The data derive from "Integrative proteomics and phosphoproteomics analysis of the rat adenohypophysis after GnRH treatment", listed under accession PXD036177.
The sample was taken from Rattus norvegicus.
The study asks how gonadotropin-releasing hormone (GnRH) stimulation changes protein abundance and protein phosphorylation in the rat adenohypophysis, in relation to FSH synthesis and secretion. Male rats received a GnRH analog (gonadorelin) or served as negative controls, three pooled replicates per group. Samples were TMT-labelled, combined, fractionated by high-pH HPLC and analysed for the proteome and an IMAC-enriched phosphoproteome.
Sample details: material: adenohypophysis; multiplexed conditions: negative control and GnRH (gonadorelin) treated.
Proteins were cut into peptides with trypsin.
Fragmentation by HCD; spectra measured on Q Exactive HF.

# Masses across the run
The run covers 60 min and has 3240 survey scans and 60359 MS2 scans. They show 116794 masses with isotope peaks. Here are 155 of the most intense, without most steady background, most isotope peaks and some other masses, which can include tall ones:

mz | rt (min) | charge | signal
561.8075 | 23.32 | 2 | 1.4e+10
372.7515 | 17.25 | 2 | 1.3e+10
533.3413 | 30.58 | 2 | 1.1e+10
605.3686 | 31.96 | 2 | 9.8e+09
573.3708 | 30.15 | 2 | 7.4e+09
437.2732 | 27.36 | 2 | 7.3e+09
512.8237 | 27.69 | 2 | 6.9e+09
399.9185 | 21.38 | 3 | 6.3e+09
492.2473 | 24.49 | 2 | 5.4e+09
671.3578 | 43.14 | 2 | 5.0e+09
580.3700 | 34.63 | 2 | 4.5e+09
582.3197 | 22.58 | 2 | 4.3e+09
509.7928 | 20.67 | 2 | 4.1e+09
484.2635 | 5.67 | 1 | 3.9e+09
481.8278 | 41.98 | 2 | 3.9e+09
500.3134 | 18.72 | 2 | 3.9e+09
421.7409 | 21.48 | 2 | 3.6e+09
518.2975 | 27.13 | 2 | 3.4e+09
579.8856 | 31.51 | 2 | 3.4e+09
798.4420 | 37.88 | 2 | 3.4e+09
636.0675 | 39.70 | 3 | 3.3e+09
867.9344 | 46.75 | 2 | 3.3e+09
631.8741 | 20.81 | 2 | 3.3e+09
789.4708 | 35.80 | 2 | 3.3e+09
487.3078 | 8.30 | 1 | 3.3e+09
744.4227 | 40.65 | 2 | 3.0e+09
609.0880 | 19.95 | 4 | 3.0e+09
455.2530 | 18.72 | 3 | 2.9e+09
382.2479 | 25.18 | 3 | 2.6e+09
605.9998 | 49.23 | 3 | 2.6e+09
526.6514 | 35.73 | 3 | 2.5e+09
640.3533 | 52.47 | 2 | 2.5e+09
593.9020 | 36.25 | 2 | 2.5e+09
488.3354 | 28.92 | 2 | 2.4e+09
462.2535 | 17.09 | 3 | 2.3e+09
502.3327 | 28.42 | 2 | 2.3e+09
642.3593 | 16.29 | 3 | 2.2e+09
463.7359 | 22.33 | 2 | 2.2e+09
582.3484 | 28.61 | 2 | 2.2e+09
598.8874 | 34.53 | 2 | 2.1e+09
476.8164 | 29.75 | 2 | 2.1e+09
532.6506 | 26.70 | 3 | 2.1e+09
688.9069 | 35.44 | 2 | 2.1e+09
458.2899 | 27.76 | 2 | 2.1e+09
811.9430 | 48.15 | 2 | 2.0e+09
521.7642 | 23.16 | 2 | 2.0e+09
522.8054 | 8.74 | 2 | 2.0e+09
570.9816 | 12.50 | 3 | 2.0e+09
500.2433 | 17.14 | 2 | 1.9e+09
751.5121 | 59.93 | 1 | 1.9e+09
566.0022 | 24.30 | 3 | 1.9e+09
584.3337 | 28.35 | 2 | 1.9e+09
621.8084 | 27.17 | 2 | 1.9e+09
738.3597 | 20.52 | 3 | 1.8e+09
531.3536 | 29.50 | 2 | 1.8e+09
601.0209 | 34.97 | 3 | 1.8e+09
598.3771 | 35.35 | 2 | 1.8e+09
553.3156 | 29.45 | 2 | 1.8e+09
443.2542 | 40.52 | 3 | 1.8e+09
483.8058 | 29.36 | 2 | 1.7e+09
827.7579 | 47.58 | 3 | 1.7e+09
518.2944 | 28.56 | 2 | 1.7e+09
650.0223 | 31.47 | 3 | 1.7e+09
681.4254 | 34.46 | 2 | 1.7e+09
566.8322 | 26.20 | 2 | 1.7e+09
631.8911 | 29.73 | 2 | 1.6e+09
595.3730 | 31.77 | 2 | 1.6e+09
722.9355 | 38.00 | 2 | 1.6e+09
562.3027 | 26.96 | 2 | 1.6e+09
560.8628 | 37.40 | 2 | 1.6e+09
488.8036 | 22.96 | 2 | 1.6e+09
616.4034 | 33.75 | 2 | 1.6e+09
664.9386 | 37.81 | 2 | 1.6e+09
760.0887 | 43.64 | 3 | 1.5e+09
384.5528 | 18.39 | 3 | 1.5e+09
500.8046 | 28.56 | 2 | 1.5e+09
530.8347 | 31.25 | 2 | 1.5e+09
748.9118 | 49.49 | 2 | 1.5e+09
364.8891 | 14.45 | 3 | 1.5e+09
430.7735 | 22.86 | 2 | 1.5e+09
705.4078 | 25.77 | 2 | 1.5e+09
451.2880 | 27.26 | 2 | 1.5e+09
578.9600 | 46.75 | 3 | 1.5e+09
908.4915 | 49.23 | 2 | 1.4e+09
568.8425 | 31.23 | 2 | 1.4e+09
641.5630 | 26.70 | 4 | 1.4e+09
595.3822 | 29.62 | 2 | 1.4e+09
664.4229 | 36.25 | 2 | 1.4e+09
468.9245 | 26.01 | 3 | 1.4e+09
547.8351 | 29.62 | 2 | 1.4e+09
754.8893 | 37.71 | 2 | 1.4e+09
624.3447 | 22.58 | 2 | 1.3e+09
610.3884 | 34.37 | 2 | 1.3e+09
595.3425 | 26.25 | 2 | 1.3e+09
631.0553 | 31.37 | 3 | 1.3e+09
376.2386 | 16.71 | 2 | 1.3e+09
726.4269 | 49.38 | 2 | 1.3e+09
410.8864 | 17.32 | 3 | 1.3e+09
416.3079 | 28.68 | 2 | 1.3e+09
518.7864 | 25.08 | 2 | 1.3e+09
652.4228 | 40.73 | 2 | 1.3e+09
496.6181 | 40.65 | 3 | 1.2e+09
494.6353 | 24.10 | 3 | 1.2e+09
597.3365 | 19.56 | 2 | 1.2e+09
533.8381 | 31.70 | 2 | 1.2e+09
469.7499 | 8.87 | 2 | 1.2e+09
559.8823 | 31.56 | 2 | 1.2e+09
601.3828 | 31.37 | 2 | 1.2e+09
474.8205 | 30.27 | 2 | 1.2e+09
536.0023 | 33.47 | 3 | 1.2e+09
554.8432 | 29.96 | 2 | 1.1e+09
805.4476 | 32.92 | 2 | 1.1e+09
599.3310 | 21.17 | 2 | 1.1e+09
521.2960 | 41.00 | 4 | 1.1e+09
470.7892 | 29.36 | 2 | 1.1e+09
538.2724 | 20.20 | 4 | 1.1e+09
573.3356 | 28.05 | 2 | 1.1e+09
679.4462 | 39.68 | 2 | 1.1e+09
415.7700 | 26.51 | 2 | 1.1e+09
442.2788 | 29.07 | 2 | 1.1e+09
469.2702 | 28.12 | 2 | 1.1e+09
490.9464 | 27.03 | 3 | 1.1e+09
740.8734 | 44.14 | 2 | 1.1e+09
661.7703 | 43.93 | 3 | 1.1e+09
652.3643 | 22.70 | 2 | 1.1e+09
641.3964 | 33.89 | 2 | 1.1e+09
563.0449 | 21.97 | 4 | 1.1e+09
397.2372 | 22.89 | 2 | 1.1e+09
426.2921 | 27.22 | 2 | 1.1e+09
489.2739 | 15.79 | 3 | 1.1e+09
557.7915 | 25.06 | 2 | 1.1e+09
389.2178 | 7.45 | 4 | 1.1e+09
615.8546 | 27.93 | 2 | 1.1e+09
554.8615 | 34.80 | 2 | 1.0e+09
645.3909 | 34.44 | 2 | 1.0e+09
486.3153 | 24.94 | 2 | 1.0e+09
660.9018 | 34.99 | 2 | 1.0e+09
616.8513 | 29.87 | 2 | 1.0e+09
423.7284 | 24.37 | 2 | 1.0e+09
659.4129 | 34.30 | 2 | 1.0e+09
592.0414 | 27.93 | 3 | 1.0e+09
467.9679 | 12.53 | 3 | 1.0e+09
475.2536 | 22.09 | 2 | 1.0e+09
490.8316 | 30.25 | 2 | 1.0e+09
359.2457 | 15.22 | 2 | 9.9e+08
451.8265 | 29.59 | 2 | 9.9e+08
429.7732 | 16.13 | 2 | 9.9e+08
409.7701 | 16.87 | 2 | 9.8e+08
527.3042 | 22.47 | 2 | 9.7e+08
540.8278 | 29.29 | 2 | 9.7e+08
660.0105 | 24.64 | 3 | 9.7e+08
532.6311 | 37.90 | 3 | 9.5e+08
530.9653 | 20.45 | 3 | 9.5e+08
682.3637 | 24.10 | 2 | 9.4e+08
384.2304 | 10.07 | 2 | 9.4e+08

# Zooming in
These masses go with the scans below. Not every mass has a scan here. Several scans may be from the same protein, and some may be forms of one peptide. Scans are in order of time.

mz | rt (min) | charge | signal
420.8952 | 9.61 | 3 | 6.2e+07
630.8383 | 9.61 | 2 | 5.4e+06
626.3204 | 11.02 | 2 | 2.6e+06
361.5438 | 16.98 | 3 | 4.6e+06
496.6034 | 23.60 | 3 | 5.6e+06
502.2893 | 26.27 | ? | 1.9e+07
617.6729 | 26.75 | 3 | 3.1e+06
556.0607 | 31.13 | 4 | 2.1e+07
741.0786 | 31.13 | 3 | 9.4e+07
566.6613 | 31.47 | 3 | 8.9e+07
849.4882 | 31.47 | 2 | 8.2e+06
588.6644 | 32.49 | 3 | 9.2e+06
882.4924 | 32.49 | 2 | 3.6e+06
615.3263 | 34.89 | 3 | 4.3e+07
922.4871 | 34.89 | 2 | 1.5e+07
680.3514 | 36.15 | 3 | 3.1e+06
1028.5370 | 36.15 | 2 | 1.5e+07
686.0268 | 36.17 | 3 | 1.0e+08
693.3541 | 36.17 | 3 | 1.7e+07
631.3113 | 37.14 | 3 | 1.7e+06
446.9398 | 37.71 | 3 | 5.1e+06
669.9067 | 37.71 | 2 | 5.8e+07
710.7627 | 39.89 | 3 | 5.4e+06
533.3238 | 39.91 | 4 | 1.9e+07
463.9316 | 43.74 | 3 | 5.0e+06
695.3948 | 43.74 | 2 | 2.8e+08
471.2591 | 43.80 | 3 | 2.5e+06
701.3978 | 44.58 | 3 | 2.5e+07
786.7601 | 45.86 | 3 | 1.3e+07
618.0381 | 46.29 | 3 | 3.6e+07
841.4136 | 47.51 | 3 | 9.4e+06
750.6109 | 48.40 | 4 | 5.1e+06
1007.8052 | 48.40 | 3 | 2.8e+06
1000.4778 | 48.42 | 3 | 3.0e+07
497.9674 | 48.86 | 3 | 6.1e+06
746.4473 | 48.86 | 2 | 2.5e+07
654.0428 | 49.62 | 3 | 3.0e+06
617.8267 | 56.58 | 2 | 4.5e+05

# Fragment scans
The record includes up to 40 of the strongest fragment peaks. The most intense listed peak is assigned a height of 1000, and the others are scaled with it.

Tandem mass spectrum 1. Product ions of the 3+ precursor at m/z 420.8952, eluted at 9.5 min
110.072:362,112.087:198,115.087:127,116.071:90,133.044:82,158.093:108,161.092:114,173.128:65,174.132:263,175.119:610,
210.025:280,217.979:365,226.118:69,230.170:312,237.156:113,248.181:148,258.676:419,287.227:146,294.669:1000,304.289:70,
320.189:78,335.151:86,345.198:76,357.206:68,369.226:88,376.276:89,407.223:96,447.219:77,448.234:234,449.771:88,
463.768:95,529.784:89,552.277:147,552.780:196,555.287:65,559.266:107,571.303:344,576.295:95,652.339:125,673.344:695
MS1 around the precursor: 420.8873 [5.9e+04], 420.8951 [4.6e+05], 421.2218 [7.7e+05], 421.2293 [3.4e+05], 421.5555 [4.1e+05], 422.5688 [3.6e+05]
Assigned peaks: y1 +R = 175.119, y2 +C[+57.0215] = 335.151, y3 +L = 448.234, y4 +Q = 576.295, y5 +P = 673.344, b2++ +[+229.1629]-SR = 237.156, b3++ +D = 294.669, b5++ +PQ = 407.223, b6++ +L = 463.768, y1-NH3 = 158.093, y4-NH3 = 559.266, b3-NH3 = 571.303, int PQ = 226.118, Imm-R-NH3 = 112.087, Imm-C(cam) = 133.044, tag ion = 230.170
Ranking:
1. [+229.1629]-SRDPQLC[+57.0215]R	0.99

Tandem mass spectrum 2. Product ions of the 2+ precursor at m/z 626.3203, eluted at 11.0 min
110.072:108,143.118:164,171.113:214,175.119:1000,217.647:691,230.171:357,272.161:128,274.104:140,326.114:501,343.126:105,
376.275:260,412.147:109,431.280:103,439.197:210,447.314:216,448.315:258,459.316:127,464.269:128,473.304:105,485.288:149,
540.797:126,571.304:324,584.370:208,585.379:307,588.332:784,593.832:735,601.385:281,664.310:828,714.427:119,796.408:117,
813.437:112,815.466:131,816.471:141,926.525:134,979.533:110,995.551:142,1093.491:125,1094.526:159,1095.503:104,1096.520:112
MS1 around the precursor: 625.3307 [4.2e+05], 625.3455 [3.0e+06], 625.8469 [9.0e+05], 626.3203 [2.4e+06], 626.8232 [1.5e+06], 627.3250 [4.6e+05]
Relative to scan 1, the neutral mass is about 9.04 Da lighter. Recurring here: that scan's y1. Moved by the same mass: that scan's y2 to 326.114, y3 to 439.197, y5 to 664.310.
Assigned peaks: y1 +R = 175.119, y2 +C[+47.9847] = 326.114, y3 +L = 439.197, y5 +PQ = 664.310, b2 +[+229.1629]-SR = 473.304, b3 +D = 588.332, b5 +PQ = 813.437, b6 +L = 926.525, b3-NH3 = 571.304, b5-NH3 = 796.408, tag ion = 230.171
Ranking:
1. [+229.1629]-SRDPQLC[+47.9847]R	0.90

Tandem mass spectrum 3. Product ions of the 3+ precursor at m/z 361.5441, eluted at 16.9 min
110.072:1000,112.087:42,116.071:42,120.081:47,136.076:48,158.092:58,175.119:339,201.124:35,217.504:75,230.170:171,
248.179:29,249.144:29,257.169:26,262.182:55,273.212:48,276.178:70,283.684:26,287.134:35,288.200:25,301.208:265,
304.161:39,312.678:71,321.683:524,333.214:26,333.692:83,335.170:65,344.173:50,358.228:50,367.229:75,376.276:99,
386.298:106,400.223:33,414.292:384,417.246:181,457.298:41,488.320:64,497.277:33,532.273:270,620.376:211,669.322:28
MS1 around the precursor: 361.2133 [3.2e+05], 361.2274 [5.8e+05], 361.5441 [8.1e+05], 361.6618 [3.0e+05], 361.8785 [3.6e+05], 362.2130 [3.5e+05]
Assigned peaks: y1 +R = 175.119, y2 +E = 304.161, y3 +L = 417.246, y4 +D = 532.273, y5++ +H = 335.170, b1 +[+229.1629]-A = 301.208, b2 +I = 414.292, b3++ +H = 276.178, b4++ +D = 333.692, y1-NH3 = 158.092, y2-NH3 = 287.134, y3-NH3 = 400.223, a1 = 273.212, a2 = 386.298, Imm-H = 110.072, Imm-R-NH3 = 112.087, tag ion = 230.170
Ranking:
1. [+229.1629]-AIHDLER	0.99

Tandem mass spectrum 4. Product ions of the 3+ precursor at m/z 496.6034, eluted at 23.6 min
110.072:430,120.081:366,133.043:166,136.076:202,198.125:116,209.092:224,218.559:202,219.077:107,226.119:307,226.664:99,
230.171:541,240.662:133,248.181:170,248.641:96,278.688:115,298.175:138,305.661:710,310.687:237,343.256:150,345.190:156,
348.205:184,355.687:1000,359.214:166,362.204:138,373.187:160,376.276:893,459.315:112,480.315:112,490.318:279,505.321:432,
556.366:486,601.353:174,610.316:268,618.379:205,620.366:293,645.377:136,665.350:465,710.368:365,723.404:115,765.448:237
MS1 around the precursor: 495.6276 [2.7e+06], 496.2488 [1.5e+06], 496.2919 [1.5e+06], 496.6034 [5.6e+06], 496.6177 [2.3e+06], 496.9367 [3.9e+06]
Assigned peaks: y1 +K[+229.1629] = 376.276, y2 +E = 505.321, y3 +C[+57.0215] = 665.350, b1 +[+229.1629]-L = 343.256, b2 +H = 480.315, b2++ = 240.662, b3++ +D = 298.175, b4 +D = 710.368, b4++ = 355.687, Imm-H = 110.072, Imm-C(cam) = 133.043, tag ion = 230.171
Ranking:
1. [+229.1629]-LHDDLC[+57.0215]EK[+229.1629]	0.99
Likely co-fragmented peptide: [+229.1629]-EHNIFQNK[+229.1629] (3+), giving y2 = 490.318, b3 = 610.316, y3 = 618.379, b4 = 723.404, y4 = 765.448

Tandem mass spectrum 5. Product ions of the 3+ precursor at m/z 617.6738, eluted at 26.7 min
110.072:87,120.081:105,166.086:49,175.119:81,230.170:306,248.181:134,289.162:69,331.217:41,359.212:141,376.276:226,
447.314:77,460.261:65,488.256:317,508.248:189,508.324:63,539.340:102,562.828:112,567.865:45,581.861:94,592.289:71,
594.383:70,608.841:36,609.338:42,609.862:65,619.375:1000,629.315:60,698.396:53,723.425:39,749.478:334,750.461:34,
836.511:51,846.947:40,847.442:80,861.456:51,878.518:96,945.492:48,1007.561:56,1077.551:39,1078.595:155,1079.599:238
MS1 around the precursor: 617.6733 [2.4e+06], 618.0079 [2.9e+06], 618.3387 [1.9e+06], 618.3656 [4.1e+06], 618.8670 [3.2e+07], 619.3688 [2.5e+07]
Assigned peaks: y1 +K[+229.1629] = 376.276, y2 +A = 447.314, y3 +F = 594.383, y4 +E = 723.425, y5 +L = 836.511, y7 +QD = 1079.599, b1 +[+229.1629]-E = 359.212, b6++ = 508.248, b8++ +LE = 629.315, a1 = 331.217, Imm-F = 120.081, tag ion = 230.170
Ranking:
1. [+229.1629]-EREQQDLEFAK[+229.1629]	0.98

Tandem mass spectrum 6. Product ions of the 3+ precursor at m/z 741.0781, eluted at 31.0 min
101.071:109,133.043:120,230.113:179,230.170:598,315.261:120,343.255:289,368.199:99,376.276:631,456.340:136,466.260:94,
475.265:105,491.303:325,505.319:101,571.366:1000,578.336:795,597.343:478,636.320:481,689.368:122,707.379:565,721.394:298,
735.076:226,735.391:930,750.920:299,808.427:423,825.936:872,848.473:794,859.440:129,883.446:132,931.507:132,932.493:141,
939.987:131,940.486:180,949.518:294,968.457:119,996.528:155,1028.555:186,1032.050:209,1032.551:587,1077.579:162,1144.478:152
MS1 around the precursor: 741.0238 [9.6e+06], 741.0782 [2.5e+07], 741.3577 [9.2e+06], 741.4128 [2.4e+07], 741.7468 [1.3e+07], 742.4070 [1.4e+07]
Assigned peaks: y1 +K[+229.1629] = 376.276, y2 +E = 505.319, y4 +SE = 721.394, y6++ +K[+229.1629]D = 597.343, y11++ = 825.936, y12++ +D = 883.446, y13++ +L = 939.987, b1 +[+229.1629]-L = 343.255, b2 +L = 456.340, b3 +D = 571.366, b8 = 1028.555, b10++ +K[+229.1629]D = 750.920, a1 = 315.261, p-H2O+++ = 735.076, int TDK[+229.1629]D = 689.368, tag ion = 230.170, y13++ isotope = 940.486
Ranking:
1. [+229.1629]-LLDGPSTDK[+229.1629]DSEEK[+229.1629]	0.99

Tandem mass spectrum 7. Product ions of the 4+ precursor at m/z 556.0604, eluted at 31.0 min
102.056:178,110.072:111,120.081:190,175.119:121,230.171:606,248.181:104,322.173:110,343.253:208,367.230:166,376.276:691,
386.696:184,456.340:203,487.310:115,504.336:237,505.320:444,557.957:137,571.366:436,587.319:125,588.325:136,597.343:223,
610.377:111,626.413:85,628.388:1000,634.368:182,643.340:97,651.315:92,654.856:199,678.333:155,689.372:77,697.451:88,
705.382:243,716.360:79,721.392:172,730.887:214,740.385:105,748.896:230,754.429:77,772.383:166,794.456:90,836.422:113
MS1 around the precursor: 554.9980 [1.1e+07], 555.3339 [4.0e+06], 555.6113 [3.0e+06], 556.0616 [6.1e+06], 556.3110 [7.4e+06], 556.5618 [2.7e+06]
Same neutral mass as scan 6, in a different charge state and at about the same time. Recurring here: scan 6's b1, b2, b3, y1, y2, y4 and y6++.
Assigned peaks: y1 +K[+229.1629] = 376.276, y2 +E = 505.320, y3 +E = 634.368, y4 +S = 721.392, y5 +D = 836.422, y6++ +K[+229.1629] = 597.343, y7++ +D = 654.856, y8++ +T = 705.382, y9++ +S = 748.896, b1 +[+229.1629]-L = 343.253, b2 +L = 456.340, b3 +D = 571.366, b4 +G = 628.388, y2-H2O = 487.310, y9-NH3++ = 740.385, b4-H2O = 610.377, b6-H2O = 794.456, int DK[+229.1629]D = 588.325, int TDK[+229.1629]D = 689.372, Imm-E = 102.056, tag ion = 230.171
Ranking:
1. [+229.1629]-LLDGPSTDK[+229.1629]DSEEK[+229.1629]	0.99

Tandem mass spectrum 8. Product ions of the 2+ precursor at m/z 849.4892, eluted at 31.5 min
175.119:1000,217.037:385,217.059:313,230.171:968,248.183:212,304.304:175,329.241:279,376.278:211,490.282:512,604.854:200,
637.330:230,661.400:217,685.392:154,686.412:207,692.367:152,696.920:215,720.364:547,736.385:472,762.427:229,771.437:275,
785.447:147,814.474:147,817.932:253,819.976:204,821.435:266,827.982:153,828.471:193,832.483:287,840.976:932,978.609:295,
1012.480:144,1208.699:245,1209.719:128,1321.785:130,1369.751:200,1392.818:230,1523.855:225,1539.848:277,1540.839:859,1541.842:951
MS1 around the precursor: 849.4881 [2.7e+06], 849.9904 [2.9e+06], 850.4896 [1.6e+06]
Assigned peaks: y1 +R = 175.119, y4 +LAM = 490.282, y6 +TE = 720.364, y8 +YE = 1012.480, y9 +K[+229.1629] = 1369.751, b1 +[+229.1629]-V = 329.241, b4 +K[+229.1629]YE = 978.609, b6 +TE = 1208.699, b6++ = 604.854, b7 +L = 1321.785, b7++ = 661.400, b8 +A = 1392.818, b8++ = 696.920, b9 +M = 1523.855, b9++ = 762.427, p-NH3++ = 840.976, tag ion = 230.171
Ranking:
1. [+229.1629]-VK[+229.1629]YETELAMR	0.99

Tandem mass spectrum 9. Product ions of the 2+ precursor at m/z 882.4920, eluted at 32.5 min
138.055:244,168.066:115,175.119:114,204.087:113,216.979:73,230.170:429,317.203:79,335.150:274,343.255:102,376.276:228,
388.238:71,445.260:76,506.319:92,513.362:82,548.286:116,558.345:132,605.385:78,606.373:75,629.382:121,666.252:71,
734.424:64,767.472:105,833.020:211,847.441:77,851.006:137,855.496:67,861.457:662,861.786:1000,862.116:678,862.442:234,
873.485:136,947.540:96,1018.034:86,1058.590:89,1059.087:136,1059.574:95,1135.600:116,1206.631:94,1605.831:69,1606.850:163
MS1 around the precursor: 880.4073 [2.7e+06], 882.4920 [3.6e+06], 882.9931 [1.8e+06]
Assigned peaks: y1 +K[+229.1629] = 376.276, y3 +TE = 606.373, y4 +Q = 734.424, y7 +GGV = 947.540, y9 +GM = 1135.600, y10 +A = 1206.631, b1 +[+229.1629]-S = 317.203, b2 +A = 388.238, b3 +G = 445.260, b4 +L = 558.345, b5 +A = 629.382, p-H2O++ = 873.485, tag ion = 230.170
Ranking:
1. [+229.1629]-SAGLAGMGGVQTEK[+229.1629]	0.99

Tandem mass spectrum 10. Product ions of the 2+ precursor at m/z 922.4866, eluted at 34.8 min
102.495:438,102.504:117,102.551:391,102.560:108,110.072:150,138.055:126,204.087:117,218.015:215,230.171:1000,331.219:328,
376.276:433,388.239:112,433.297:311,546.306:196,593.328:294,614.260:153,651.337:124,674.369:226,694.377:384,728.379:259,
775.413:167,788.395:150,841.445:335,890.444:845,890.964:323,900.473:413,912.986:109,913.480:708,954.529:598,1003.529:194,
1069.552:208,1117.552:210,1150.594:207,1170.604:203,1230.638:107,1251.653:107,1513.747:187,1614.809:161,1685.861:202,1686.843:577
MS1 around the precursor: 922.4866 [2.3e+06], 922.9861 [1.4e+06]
Assigned peaks: y1 +K[+229.1629] = 376.276, y2 +G = 433.297, y3 +C[+57.0215] = 593.328, y4 +T = 694.377, y5 +F = 841.445, y6 +L = 954.529, y7 +D = 1069.552, y8 +T = 1170.604, y12 = 1513.747, b1 +[+229.1629]-T = 331.219, b2 +G = 388.239, b4 +GT = 546.306, b5 +Q = 674.369, b6 +T = 775.413, b7 +D = 890.444, b8 +L = 1003.529, b9 +F = 1150.594, b10 +T = 1251.653, p-H2O++ = 913.480, tag ion = 230.171
Ranking:
1. [+229.1629]-TGGTQTDLFTC[+57.0215]GK[+229.1629]	0.99

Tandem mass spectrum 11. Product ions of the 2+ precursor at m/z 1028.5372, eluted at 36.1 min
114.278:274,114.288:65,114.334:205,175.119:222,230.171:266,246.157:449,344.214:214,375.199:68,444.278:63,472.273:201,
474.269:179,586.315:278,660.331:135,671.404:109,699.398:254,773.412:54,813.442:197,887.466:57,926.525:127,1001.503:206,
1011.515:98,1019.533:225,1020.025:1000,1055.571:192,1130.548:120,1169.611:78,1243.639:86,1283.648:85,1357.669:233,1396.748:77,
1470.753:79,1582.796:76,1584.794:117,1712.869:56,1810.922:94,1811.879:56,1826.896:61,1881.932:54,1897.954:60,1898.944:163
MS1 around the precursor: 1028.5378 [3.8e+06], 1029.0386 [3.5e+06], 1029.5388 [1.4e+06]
Assigned peaks: y1 +R = 175.119, y2 +A = 246.157, y3 +E = 375.199, y4 +V = 474.269, y6 +GE = 660.331, y7 +L = 773.412, y8 +N = 887.466, y9 +N = 1001.503, y10 +E = 1130.548, y11 +L = 1243.639, y12 +N = 1357.669, y13 +I = 1470.753, y14 +N = 1584.794, y15 +Q = 1712.869, b1 +[+229.1629]-N = 344.214, b2 +Q = 472.273, b3 +N = 586.315, b4 +I = 699.398, b5 +N = 813.442, b6 +L = 926.525, b7 +E = 1055.571, b8 +N = 1169.611, b9 +N = 1283.648, b10 +L = 1396.748, b12 +GE = 1582.796, b14 +VE = 1810.922, b15 +A = 1881.932, a2 = 444.278, a4 = 671.404, p-H2O++ = 1019.533, p-NH3++ = 1020.025, tag ion = 230.171
Ranking:
1. [+229.1629]-NQNINLENNLGEVEAR	0.99

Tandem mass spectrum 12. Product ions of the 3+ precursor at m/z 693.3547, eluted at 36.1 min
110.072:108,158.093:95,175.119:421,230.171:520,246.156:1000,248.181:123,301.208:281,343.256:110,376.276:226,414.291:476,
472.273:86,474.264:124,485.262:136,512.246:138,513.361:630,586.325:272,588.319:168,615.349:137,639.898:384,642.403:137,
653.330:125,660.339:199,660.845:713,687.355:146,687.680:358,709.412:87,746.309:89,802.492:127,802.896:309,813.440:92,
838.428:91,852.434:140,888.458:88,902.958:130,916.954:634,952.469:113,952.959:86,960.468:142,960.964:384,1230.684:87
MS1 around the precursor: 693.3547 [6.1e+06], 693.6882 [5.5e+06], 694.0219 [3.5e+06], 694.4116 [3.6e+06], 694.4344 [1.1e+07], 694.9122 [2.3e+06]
Assigned peaks: y1 +R = 175.119, y2 +A = 246.156, y4 +VE = 474.264, y6 +GE = 660.339, b2 +[+229.1629]-NQ = 472.273, b3 +N = 586.325, b5 +IN = 813.440, y1-NH3 = 158.093, p-H2O+++ = 687.355, p-NH3+++ = 687.680, tag ion = 230.171
Ranking:
1. [+229.1629]-NQNINLENNLGEVEAR + a sodium ion in place of a proton (+21.982 Da) (site open)	0.40

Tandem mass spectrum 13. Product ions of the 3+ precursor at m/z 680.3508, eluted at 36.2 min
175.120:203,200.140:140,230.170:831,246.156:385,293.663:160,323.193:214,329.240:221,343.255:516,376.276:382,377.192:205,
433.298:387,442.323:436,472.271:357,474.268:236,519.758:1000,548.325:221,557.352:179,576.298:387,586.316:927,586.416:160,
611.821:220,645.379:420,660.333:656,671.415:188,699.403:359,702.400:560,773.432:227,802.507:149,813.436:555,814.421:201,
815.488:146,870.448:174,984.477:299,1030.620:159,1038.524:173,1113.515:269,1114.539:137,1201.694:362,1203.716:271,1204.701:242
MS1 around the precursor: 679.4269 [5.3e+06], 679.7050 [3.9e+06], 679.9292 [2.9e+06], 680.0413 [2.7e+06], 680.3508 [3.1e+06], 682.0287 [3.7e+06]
Against scan 11, the neutral mass is about 17.03 Da lighter. Recurring here: scan 11's b2, b3, b4, b5, y1, y2, y4 and y6. Shifted by that mass: that scan's y8 to 870.448, y9 to 984.477, y10 to 1113.515.
Assigned peaks: y1 +R = 175.120, y2 +A = 246.156, y4 +VE = 474.268, y6 +GE = 660.333, y8 +N[-17.0265]L = 870.448, y9 +N = 984.477, y10 +E = 1113.515, b2 +[+229.1629]-NQ = 472.271, b3 +N = 586.316, b4 +I = 699.403, b5 +N = 813.436, b7-NH3 = 1038.524, tag ion = 230.170
Ranking:
1. [+229.1629]-NQNINLENN[-17.0265]LGEVEAR	0.55
2. [+229.1629]-NQNINLEN[-17.0265]NLGEVEAR	0.20

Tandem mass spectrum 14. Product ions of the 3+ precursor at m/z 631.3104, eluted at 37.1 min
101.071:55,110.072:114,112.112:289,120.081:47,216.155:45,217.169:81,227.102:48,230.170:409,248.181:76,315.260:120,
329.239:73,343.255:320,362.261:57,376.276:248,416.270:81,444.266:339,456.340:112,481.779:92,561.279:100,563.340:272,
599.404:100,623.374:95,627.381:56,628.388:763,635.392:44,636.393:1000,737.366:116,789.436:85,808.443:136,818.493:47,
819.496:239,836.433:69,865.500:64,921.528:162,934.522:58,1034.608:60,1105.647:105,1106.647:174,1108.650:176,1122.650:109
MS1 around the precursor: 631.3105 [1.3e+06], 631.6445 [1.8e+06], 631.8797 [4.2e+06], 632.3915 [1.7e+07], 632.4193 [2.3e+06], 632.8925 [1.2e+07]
Assigned peaks: y4 = 561.279, b2 +[+229.1629]-SV = 416.270, b3 +F = 563.340, b5 +PE = 789.436, Imm-Q = 101.071, Imm-F = 120.081, tag ion = 230.170
Ranking:
1. [+229.1629]-SVFPEQANNN[+0.9840]EWAR	0.25
2. [+229.1629]-SVFPEQANN[+0.9840]NEWAR	0.10
3. [+229.1629]-SVFPEQAN[+0.9840]NNEWAR	0.10

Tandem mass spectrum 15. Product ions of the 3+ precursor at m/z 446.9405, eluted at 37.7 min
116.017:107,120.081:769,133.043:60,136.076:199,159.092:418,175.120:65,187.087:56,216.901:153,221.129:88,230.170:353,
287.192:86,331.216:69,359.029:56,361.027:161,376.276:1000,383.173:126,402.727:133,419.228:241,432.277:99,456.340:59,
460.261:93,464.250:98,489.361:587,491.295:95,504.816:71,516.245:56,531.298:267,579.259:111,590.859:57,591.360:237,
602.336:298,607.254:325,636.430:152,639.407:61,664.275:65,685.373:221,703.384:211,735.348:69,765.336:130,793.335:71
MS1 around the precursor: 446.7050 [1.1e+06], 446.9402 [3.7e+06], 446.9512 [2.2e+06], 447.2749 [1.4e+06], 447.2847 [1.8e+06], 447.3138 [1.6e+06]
Assigned peaks: y1 +K[+229.1629] = 376.276, y2 +L = 489.361, y3 +F = 636.430, b2 +[+229.1629]-ET = 460.261, b3 +A = 531.298, b4 +A = 602.336, b5 +T = 703.384, b5-H2O = 685.373, a1 = 331.216, Imm-F = 120.081, tag ion = 230.170
Ranking:
1. [+229.1629]-ETAATFLK[+229.1629]	0.98

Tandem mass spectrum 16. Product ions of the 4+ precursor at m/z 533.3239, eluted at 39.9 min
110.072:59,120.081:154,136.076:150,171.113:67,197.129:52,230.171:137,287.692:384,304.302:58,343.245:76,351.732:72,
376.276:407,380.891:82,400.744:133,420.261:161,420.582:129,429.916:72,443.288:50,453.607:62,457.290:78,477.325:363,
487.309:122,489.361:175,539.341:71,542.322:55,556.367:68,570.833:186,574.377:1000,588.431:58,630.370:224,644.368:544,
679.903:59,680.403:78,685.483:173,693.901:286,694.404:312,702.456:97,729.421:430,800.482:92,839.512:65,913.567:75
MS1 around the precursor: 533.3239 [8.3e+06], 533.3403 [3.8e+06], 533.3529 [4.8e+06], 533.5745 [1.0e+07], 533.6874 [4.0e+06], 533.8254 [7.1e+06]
Assigned peaks: y1 +K[+229.1629] = 376.276, y2 +T = 477.325, y3 +P = 574.377, y3++ = 287.692, b2 +[+229.1629]-K[+229.1629]D = 702.456, b2++ = 351.732, b3 +H = 839.512, b3++ = 420.261, b5++ +PF = 542.322, b6++ +G = 570.833, b6+++ = 380.891, b7++ +F = 644.368, b7+++ = 429.916, b8++ +V = 693.901, b9++ +A = 729.421, y3-H2O = 556.367, int VA = 171.113, int VP = 197.129, Imm-H = 110.072, Imm-F = 120.081, tag ion = 230.171, b8++ isotope = 694.404
Ranking:
1. [+229.1629]-K[+229.1629]DHPFGFVAVPTK[+229.1629]	0.99

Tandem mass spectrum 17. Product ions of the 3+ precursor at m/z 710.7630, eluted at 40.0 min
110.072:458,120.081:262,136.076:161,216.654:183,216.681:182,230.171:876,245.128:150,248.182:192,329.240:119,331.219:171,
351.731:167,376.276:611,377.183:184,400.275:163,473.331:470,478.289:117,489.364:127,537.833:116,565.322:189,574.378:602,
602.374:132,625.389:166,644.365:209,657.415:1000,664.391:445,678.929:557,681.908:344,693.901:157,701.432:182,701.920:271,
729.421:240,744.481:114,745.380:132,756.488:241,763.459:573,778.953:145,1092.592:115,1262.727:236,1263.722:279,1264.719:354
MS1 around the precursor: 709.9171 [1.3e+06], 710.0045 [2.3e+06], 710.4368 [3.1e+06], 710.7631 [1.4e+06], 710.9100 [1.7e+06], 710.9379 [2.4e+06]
Same neutral mass as scan 16, at another charge and at about the same time. Shared peaks include scan 16's b2++, b7++, b8++, b9++, y1 and y3.
Assigned peaks: y1 +K[+229.1629] = 376.276, y3 +PT = 574.378, y5 +AV = 744.481, b2++ +[+229.1629]-K[+229.1629]D = 351.731, b7++ = 644.365, b8++ +V = 693.901, b9++ +A = 729.421, b10++ +V = 778.953, Imm-H = 110.072, Imm-F = 120.081, tag ion = 230.171
Ranking:
1. [+229.1629]-K[+229.1629]DHPFGFVAVPTK[+229.1629]	0.98

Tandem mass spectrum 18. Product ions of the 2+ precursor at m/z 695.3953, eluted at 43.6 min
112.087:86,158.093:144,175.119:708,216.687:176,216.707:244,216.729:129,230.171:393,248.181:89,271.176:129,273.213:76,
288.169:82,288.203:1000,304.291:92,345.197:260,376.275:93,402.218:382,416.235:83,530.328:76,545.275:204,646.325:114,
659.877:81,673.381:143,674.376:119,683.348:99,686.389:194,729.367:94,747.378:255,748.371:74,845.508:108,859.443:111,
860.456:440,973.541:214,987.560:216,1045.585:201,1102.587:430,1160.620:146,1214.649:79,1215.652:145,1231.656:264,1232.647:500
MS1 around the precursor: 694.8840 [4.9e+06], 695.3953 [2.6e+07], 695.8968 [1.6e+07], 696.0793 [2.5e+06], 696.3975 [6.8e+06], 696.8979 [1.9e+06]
Assigned peaks: y1 +R = 175.119, y2 +L = 288.203, y4 +LE = 530.328, y7 +TTL = 845.508, y9 +AE = 1045.585, b1 +[+229.1629]-D = 345.197, b2 +A = 416.235, b3 +E = 545.275, b4 +T = 646.325, b5 +T = 747.378, b6 +L = 860.456, b7 +L = 973.541, b8 +E = 1102.587, b9 +L = 1215.652, y1-NH3 = 158.093, y2-NH3 = 271.176, b5-H2O = 729.367, p-H2O++ = 686.389, Imm-R-NH3 = 112.087, tag ion = 230.171
Ranking:
1. [+229.1629]-DAETTLLELR	0.99

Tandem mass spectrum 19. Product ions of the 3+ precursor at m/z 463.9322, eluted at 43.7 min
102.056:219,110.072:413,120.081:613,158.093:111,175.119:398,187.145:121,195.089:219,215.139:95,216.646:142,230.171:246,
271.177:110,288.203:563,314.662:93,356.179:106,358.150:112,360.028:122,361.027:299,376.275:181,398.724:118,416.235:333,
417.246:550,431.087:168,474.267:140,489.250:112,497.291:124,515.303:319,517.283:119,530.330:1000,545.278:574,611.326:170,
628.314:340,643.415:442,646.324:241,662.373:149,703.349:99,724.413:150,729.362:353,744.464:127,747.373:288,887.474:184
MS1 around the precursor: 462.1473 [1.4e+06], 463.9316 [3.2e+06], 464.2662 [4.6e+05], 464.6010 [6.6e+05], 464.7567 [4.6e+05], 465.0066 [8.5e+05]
Same neutral mass as scan 18, at another charge and at about the same time. The peaks in common include scan 18's b2, b3, b4, b5, y1, y2 and y4.
Assigned peaks: y1 +R = 175.119, y2 +L = 288.203, y3 +E = 417.246, y4 +L = 530.330, y5 +L = 643.415, y6 +T = 744.464, b2 +[+229.1629]-DA = 416.235, b3 +E = 545.278, b4 +T = 646.324, b5 +T = 747.373, y1-NH3 = 158.093, y2-NH3 = 271.177, b4-H2O = 628.314, b5-H2O = 729.362, a3 = 517.283, int TL-CO = 187.145, int TL = 215.139, Imm-E = 102.056, tag ion = 230.171
Ranking:
1. [+229.1629]-DAETTLLELR	0.99

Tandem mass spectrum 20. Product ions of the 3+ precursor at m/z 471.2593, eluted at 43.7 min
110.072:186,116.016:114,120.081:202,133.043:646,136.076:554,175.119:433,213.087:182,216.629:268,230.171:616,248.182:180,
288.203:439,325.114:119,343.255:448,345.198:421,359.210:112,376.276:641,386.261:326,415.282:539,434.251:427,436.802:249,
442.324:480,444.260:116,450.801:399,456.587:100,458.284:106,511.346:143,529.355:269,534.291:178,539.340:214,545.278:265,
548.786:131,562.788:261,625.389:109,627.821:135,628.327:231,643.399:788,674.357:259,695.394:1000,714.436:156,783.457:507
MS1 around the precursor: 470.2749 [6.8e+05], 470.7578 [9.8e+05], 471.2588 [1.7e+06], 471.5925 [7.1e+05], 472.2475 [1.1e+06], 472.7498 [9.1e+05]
Assigned peaks: y1 +R = 175.119, y2 +L = 288.203, y7++ = 434.251, y9++ +AE = 534.291, b1 +[+229.1629]-D = 345.198, b3 +AE = 545.278, tag ion = 230.171
Ranking:
1. [+229.1629]-DAETTLLELR and a sodium ion in place of a proton (+21.982 Da), position not fixed by the fragments	0.30

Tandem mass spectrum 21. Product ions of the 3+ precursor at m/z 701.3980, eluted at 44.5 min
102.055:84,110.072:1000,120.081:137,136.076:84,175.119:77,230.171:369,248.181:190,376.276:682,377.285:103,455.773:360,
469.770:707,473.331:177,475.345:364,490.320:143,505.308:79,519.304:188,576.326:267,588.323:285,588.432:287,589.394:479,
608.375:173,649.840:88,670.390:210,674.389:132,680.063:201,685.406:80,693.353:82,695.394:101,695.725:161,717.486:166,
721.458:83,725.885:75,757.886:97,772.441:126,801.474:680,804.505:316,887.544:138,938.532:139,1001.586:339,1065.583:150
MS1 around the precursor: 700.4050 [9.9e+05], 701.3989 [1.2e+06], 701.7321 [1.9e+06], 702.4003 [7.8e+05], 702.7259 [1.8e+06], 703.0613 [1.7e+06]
Assigned peaks: y1 +K[+229.1629] = 376.276, y2 +V = 475.345, y3 +L = 588.432, y5 +SE = 804.505, y7 +NM[+15.9949] = 1065.583, b2 +[+229.1629]-FL = 490.320, b3 +V = 589.394, b5 +PD = 801.474, b6 +H = 938.532, b6++ = 469.770, b7++ +V = 519.304, b8++ +N = 576.326, b9++ +M[+15.9949] = 649.840, b10++ +S = 693.353, b11++ +E = 757.886, y6-CH4SO = 887.544, y7-CH4SO = 1001.586, p-CH4SO+++ = 680.063, p-H2O+++ = 695.394, p-NH3+++ = 695.725, Imm-E = 102.055, Imm-H = 110.072, Imm-F = 120.081, tag ion = 230.171
Ranking:
1. [+229.1629]-FLVPDHVNM[+15.9949]SELVK[+229.1629]	0.99

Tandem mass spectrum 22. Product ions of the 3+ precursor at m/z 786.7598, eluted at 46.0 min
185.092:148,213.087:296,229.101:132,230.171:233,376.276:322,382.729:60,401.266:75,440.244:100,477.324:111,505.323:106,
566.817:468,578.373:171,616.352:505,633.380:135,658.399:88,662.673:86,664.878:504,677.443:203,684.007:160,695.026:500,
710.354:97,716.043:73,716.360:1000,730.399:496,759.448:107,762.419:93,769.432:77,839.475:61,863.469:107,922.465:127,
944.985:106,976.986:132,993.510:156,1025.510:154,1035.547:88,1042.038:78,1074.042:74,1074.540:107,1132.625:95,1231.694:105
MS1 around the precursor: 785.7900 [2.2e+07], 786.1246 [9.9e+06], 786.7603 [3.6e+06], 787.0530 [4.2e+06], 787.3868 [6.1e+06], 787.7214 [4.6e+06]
Assigned peaks: y1 +K[+229.1629] = 376.276, y2 +T = 477.324, y3 +T = 578.373, y4 +V = 677.443, b5 = 922.465, b6 +I = 1035.547, tag ion = 230.171
Ranking:
1. [+229.1629]-YWSQQIEESTTVVTTK[+229.1629]	0.90

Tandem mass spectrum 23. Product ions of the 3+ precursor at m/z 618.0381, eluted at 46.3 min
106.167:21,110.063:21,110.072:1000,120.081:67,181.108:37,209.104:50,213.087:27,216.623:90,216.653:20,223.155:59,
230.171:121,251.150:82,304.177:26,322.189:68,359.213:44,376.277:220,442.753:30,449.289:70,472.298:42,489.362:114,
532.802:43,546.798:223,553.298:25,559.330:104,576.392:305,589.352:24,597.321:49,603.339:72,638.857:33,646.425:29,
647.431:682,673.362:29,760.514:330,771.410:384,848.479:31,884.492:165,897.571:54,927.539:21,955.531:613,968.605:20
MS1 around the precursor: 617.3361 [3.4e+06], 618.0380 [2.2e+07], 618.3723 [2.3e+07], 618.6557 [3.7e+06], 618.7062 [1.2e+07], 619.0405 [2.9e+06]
Assigned peaks: y1 +K[+229.1629] = 376.277, y2 +L = 489.362, y3 +S = 576.392, y4 +A = 647.431, y5 +L = 760.514, y6 +H = 897.571, y6++ = 449.289, y7 +A = 968.605, b1 +[+229.1629]-E = 359.213, b2 +L = 472.298, b3 +S = 559.330, b5 +PD = 771.410, b6 +I = 884.492, b7 +A = 955.531, b8++ +H = 546.798, b9++ +L = 603.339, b10++ +A = 638.857, a7 = 927.539, int AH-CO = 181.108, int AH = 209.104, int PD = 213.087, int HL-CO = 223.155, int HL = 251.150, int IAH = 322.189, Imm-H = 110.072, tag ion = 230.171
Ranking:
1. [+229.1629]-ELSPDIAHLASLK[+229.1629]	0.99

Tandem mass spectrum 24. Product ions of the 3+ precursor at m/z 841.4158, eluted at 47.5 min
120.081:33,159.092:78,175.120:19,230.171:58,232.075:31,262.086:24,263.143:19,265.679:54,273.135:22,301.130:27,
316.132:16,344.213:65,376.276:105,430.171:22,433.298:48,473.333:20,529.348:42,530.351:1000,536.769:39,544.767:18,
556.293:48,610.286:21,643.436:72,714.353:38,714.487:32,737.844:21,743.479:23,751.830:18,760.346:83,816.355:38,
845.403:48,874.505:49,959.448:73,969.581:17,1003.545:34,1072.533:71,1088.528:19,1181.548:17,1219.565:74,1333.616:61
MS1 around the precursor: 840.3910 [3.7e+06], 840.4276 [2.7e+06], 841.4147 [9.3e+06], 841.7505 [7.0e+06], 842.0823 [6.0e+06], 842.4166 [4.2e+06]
Assigned peaks: y1 +K[+229.1629] = 376.276, y2 +G = 433.298, y3 +P = 530.351, y3++ = 265.679, y4 +I = 643.436, y6 +C[+57.0215]A = 874.505, y7 +E = 1003.545, b1 +[+229.1629]-N = 344.213, b3 +PD = 556.293, b6 +GTM = 845.403, b7 +N = 959.448, b8 +L = 1072.533, b9 +M[+15.9949] = 1219.565, b10 +N = 1333.616, int C[+57.0215]A = 232.075, int M[+15.9949]N = 262.086, int NW-CO = 273.135, int NW = 301.130, int WE = 316.132, int NWE = 430.171, Imm-W = 159.092, tag ion = 230.171
Ranking:
1. [+229.1629]-NPDGTMNLM[+15.9949]NWEC[+57.0215]AIPGK[+229.1629]	0.99

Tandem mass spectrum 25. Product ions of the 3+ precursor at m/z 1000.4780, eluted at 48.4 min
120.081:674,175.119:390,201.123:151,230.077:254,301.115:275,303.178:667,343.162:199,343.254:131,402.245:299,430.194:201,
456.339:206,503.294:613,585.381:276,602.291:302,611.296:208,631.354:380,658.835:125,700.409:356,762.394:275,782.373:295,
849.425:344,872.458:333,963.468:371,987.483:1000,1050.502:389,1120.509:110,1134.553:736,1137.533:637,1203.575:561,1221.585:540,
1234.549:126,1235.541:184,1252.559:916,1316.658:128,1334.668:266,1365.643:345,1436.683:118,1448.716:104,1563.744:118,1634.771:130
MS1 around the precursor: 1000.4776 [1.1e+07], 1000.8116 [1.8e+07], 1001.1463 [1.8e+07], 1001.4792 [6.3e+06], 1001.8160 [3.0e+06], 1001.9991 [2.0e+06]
Assigned peaks: y1 +R = 175.119, y2 +Q = 303.178, y3 +V = 402.245, y4 +T = 503.294, y5 +Q = 631.354, y6 +M = 762.394, y7 +S = 849.425, y8 +N = 963.468, y9 +S = 1050.502, y10 +S = 1137.533, y11 +D = 1252.559, y12 +L = 1365.643, y13 +A = 1436.683, b1 +[+229.1629]-L = 343.254, b2 +L = 456.339, b3 +E = 585.381, b4 +D = 700.409, b6 +GD = 872.458, b7 +D = 987.483, b8 +F = 1134.553, b9 +S = 1221.585, b10 +L = 1334.668, b11 +N = 1448.716, b12 +D = 1563.744, b13 +A = 1634.771, y10-NH3 = 1120.509, y11-H2O = 1234.549, y11-NH3 = 1235.541, b9-H2O = 1203.575, b10-H2O = 1316.658, int SL = 201.123, int ND = 230.077, int NDA = 301.115, int LND = 343.162, int SLND = 430.194, Imm-F = 120.081
Ranking:
1. [+229.1629]-LLEDGDDFSLNDALDSSNSMQTVQR	0.99

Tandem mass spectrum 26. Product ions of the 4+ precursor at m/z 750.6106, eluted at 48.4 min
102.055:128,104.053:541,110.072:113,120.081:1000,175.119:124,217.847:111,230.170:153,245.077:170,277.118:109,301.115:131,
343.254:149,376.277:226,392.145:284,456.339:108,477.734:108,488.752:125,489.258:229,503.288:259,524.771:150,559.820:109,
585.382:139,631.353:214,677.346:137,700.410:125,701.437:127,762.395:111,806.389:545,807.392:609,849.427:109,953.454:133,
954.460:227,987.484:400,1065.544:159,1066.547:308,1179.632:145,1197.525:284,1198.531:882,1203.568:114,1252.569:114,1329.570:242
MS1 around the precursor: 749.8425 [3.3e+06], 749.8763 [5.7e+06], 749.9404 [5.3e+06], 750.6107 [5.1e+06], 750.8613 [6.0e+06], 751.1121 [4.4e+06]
The same neutral mass as scan 25, in a different charge state and at about the same time. The peaks in common include scan 25's b3, b4, b7, y1, y5, y6, y7 and y11.
Assigned peaks: y1 +R = 175.119, y5 = 631.353, y6 +M = 762.395, y7 +S = 849.427, y11 = 1252.569, b1 +[+229.1629]-L = 343.254, b2 +L = 456.339, b3 +E = 585.382, b4 +D = 700.410, b7 +GDD = 987.484, b9-H2O = 1203.568, int NDA = 301.115, Imm-E = 102.055, Imm-M = 104.053, Imm-F = 120.081, tag ion = 230.170
Ranking:
1. [+229.1629]-LLEDGDDFSLNDALDSSNSMQTVQR	0.90

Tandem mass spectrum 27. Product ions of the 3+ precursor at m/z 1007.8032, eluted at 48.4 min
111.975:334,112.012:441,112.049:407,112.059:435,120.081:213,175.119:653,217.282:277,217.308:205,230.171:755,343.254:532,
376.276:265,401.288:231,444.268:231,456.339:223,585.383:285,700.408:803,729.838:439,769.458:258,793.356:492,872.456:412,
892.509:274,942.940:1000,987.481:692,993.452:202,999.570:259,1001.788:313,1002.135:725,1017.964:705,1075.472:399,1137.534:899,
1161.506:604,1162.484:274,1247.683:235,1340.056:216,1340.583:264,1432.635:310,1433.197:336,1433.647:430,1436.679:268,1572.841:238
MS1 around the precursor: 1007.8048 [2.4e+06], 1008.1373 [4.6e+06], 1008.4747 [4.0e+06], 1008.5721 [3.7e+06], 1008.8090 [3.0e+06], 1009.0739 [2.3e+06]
Assigned peaks: y1 +R = 175.119, y10 = 1137.534, y13 +ALD = 1436.679, y18++ = 1017.964, y19++ +D = 1075.472, y21++ +GD = 1161.506, b1 +[+229.1629]-L = 343.254, b2 +L = 456.339, b3 +E = 585.383, b4 +D = 700.408, b6 +GD = 872.456, b7 +D = 987.481, p-H2O+++ = 1001.788, p-NH3+++ = 1002.135, Imm-F = 120.081, tag ion = 230.171
Ranking:
1. [+229.1629]-LLEDGDDFSLNDALDSSNSMQTVQR plus a sodium ion in place of a proton (+21.982 Da), site not determined	0.40

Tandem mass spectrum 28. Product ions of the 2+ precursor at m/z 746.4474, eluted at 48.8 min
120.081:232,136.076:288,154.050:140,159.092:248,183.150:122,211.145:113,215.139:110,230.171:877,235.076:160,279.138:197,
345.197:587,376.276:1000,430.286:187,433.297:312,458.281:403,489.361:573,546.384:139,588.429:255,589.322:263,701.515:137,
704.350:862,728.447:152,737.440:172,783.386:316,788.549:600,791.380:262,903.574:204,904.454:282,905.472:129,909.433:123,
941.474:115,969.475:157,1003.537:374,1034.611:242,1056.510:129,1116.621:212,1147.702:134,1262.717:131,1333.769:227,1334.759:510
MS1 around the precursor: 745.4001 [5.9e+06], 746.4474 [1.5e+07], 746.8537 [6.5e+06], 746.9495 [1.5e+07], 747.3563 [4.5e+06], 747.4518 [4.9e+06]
Assigned peaks: y1 +K[+229.1629] = 376.276, y2 +L = 489.361, y3 +V = 588.429, y4 +L = 701.515, y5 +S = 788.549, y6 +D = 903.574, y7 +M = 1034.611, y8 +I = 1147.702, b1 +[+229.1629]-D = 345.197, b2 +I = 458.281, b3 +M = 589.322, b4 +D = 704.350, b5 +S = 791.380, b7 +LV = 1003.537, b8 +L = 1116.621, a2 = 430.286, p-H2O++ = 737.440, tag ion = 230.171
Ranking:
1. [+229.1629]-DIMDSLVLK[+229.1629]	0.99

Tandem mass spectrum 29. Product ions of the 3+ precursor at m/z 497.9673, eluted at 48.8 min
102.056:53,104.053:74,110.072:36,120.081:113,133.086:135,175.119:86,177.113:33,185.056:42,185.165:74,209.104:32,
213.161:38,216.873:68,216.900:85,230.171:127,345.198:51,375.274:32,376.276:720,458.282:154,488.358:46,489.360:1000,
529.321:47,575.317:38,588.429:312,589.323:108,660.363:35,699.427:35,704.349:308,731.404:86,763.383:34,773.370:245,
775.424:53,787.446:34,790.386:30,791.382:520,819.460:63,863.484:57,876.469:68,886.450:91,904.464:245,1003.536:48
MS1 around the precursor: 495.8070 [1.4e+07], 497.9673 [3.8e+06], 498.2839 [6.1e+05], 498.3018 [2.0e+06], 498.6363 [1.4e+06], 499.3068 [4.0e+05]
Same neutral mass as scan 28, in a different charge state and at about the same time. Recurring here: scan 28's b2, b3, b4, b5, b7, y1, y2 and y3.
Assigned peaks: y1 +K[+229.1629] = 376.276, y2 +L = 489.360, y3 +V = 588.429, b1 +[+229.1629]-D = 345.198, b2 +I = 458.282, b3 +M = 589.323, b4 +D = 704.349, b5 +S = 791.382, b6 +L = 904.464, b7 +V = 1003.536, b5-H2O = 773.370, b6-H2O = 886.450, a5 = 763.383, a6 = 876.469, int LV-CO = 185.165, int LV = 213.161, Imm-M = 104.053, tag ion = 230.171
Ranking:
1. [+229.1629]-DIMDSLVLK[+229.1629]	0.99

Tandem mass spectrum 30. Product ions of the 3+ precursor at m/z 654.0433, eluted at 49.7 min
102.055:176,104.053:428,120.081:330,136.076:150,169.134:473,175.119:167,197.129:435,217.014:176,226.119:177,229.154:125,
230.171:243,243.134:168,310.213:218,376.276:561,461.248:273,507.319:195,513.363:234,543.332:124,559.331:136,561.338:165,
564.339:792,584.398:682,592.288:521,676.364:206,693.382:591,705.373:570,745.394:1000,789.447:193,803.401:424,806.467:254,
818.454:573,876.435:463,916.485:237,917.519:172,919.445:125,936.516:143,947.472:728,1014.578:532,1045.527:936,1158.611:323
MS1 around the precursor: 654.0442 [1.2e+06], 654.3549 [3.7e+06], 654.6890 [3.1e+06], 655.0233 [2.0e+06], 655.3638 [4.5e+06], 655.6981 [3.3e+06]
Assigned peaks: y1 +R = 175.119, y5 = 561.338, y6 +D = 676.364, y7 +L = 789.447, y8 +F = 936.516, b3 +[+229.1629]-GLL = 513.363, b4 +A = 584.398, y5-H2O = 543.332, Imm-F = 120.081, tag ion = 230.171
Ranking:
1. [+229.1629]-GLLAPQNTFLDTIATR	0.90

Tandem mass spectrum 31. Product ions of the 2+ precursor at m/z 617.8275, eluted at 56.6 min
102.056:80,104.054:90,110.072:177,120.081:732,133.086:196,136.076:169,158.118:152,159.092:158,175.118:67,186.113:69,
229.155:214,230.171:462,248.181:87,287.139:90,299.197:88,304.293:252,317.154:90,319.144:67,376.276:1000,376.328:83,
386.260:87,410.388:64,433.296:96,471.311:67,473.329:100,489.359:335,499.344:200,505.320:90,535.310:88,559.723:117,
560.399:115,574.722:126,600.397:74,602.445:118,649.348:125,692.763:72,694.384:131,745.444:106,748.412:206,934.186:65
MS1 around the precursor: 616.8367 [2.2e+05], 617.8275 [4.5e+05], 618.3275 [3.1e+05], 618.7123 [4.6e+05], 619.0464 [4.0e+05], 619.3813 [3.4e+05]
Assigned peaks: nothing assigned
Ranking: not identified

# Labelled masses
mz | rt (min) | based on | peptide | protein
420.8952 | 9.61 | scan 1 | [+229.1629]-SRDPQLC[+57.0215]R | Nploc4
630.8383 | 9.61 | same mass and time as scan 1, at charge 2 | [+229.1629]-SRDPQLC[+57.0215]R | Nploc4
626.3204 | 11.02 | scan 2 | [+229.1629]-SRDPQLC[+47.9847]R | Nploc4
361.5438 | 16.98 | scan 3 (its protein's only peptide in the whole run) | [+229.1629]-AIHDLER | Nap1l3 (rests on one peptide)
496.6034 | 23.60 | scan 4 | [+229.1629]-LHDDLC[+57.0215]EK[+229.1629] | Lrrc47
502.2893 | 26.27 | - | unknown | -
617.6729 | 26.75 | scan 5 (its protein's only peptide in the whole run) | [+229.1629]-EREQQDLEFAK[+229.1629] | Psmd3 (rests on one peptide)
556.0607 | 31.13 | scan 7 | [+229.1629]-LLDGPSTDK[+229.1629]DSEEK[+229.1629] | Tcea1
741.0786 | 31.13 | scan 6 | [+229.1629]-LLDGPSTDK[+229.1629]DSEEK[+229.1629] | Tcea1
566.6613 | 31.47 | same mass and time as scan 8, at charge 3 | [+229.1629]-VK[+229.1629]YETELAMR | Krt18 (or a close relative)
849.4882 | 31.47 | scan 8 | [+229.1629]-VK[+229.1629]YETELAMR | Krt18 (or a close relative)
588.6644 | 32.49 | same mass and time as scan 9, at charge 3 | [+229.1629]-SAGLAGMGGVQTEK[+229.1629] | Krt18 (or a close relative)
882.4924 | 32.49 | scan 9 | [+229.1629]-SAGLAGMGGVQTEK[+229.1629] | Krt18 (or a close relative)
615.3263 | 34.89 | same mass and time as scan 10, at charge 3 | [+229.1629]-TGGTQTDLFTC[+57.0215]GK[+229.1629] | Tcea1
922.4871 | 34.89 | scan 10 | [+229.1629]-TGGTQTDLFTC[+57.0215]GK[+229.1629] | Tcea1
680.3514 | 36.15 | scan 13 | [+229.1629]-NQNINLENN[-17.0265]LGEVEAR (uncertain) | Krt18 (or a close relative), if the peptide is right
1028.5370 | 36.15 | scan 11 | [+229.1629]-NQNINLENNLGEVEAR | Krt18 (or a close relative)
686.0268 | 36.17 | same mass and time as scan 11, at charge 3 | [+229.1629]-NQNINLENNLGEVEAR | Krt18 (or a close relative)
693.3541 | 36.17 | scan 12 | [+229.1629]-NQNINLENNLGEVEAR and a sodium ion in place of a proton (+21.982 Da), position not fixed by the fragments (only a guess) | Krt18 (or a close relative), if the peptide is right
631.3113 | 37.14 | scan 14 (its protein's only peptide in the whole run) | [+229.1629]-SVFPEQANNN[+0.9840]EWAR (only a guess) | Psmd3, if the peptide is right (rests on one peptide)
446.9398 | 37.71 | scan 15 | [+229.1629]-ETAATFLK[+229.1629] | Nploc4
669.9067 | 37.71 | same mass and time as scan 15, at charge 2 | [+229.1629]-ETAATFLK[+229.1629] | Nploc4
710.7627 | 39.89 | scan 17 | [+229.1629]-K[+229.1629]DHPFGFVAVPTK[+229.1629] | Ube2i
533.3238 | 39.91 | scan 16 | [+229.1629]-K[+229.1629]DHPFGFVAVPTK[+229.1629] | Ube2i
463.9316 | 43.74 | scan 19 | [+229.1629]-DAETTLLELR | Krt18 (or a close relative)
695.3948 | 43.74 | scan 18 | [+229.1629]-DAETTLLELR | Krt18 (or a close relative)
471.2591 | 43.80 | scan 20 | [+229.1629]-DAETTLLELR plus a sodium ion in place of a proton (+21.982 Da), site not determined (only a guess) | Krt18 (or a close relative), if the peptide is right
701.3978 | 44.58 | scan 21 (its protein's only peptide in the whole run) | [+229.1629]-FLVPDHVNM[+15.9949]SELVK[+229.1629] | Map1lc3a (rests on one peptide)
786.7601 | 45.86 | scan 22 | [+229.1629]-YWSQQIEESTTVVTTK[+229.1629] | Krt18 (or a close relative)
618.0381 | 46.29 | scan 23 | [+229.1629]-ELSPDIAHLASLK[+229.1629] | Lrrc47
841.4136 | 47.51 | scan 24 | [+229.1629]-NPDGTMNLM[+15.9949]NWEC[+57.0215]AIPGK[+229.1629] | Ube2i
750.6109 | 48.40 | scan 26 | [+229.1629]-LLEDGDDFSLNDALDSSNSMQTVQR | Krt18 (or a close relative)
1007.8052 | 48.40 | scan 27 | [+229.1629]-LLEDGDDFSLNDALDSSNSMQTVQR with a sodium ion in place of a proton (+21.982 Da); the site is not settled (only a guess) | Krt18 (or a close relative), if the peptide is right
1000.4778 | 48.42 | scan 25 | [+229.1629]-LLEDGDDFSLNDALDSSNSMQTVQR | Krt18 (or a close relative)
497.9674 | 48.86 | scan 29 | [+229.1629]-DIMDSLVLK[+229.1629] | Lrrc47
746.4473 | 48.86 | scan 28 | [+229.1629]-DIMDSLVLK[+229.1629] | Lrrc47
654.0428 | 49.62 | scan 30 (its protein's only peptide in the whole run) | [+229.1629]-GLLAPQNTFLDTIATR | Kcnh3 (or a close relative) (rests on one peptide)
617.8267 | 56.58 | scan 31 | unknown | -

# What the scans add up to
- Scans 1, 2 and 15: 2 peptides of Nuclear protein localization protein 4 homolog (Nploc4, Q9ES54). These scans cover residues 24-31 and 124-131 of its 608 residues.
- Scans 4, 23, 28 and 29: 3 peptides of Leucine rich repeat containing 47 (Lrrc47, F1LT49). These scans cover residues 215-227, 381-388 and 513-521 of its 601 residues.
- Scans 6, 7 and 10: 2 peptides of Transcription elongation factor A protein 1 (Tcea1, Q4KLL0). These scans cover residues 76-89 and 253-265 of its 301 residues.
- Scans 8, 9, 11, 18, 19, 22, 25 and 26: 6 peptides of Keratin, type I cytoskeletal 18 (Krt18, Q5BJY9). These scans cover residues 60-73, 159-168, 263-278, 284-293, 308-323 and 376-400 of its 423 residues. Scans 12, 13, 20 and 27 may belong here too.
- Scans 16, 17 and 24: 2 peptides of SUMO-conjugating enzyme UBC9 (Ube2i, P63281). These scans cover residues 18-48 of its 158 residues.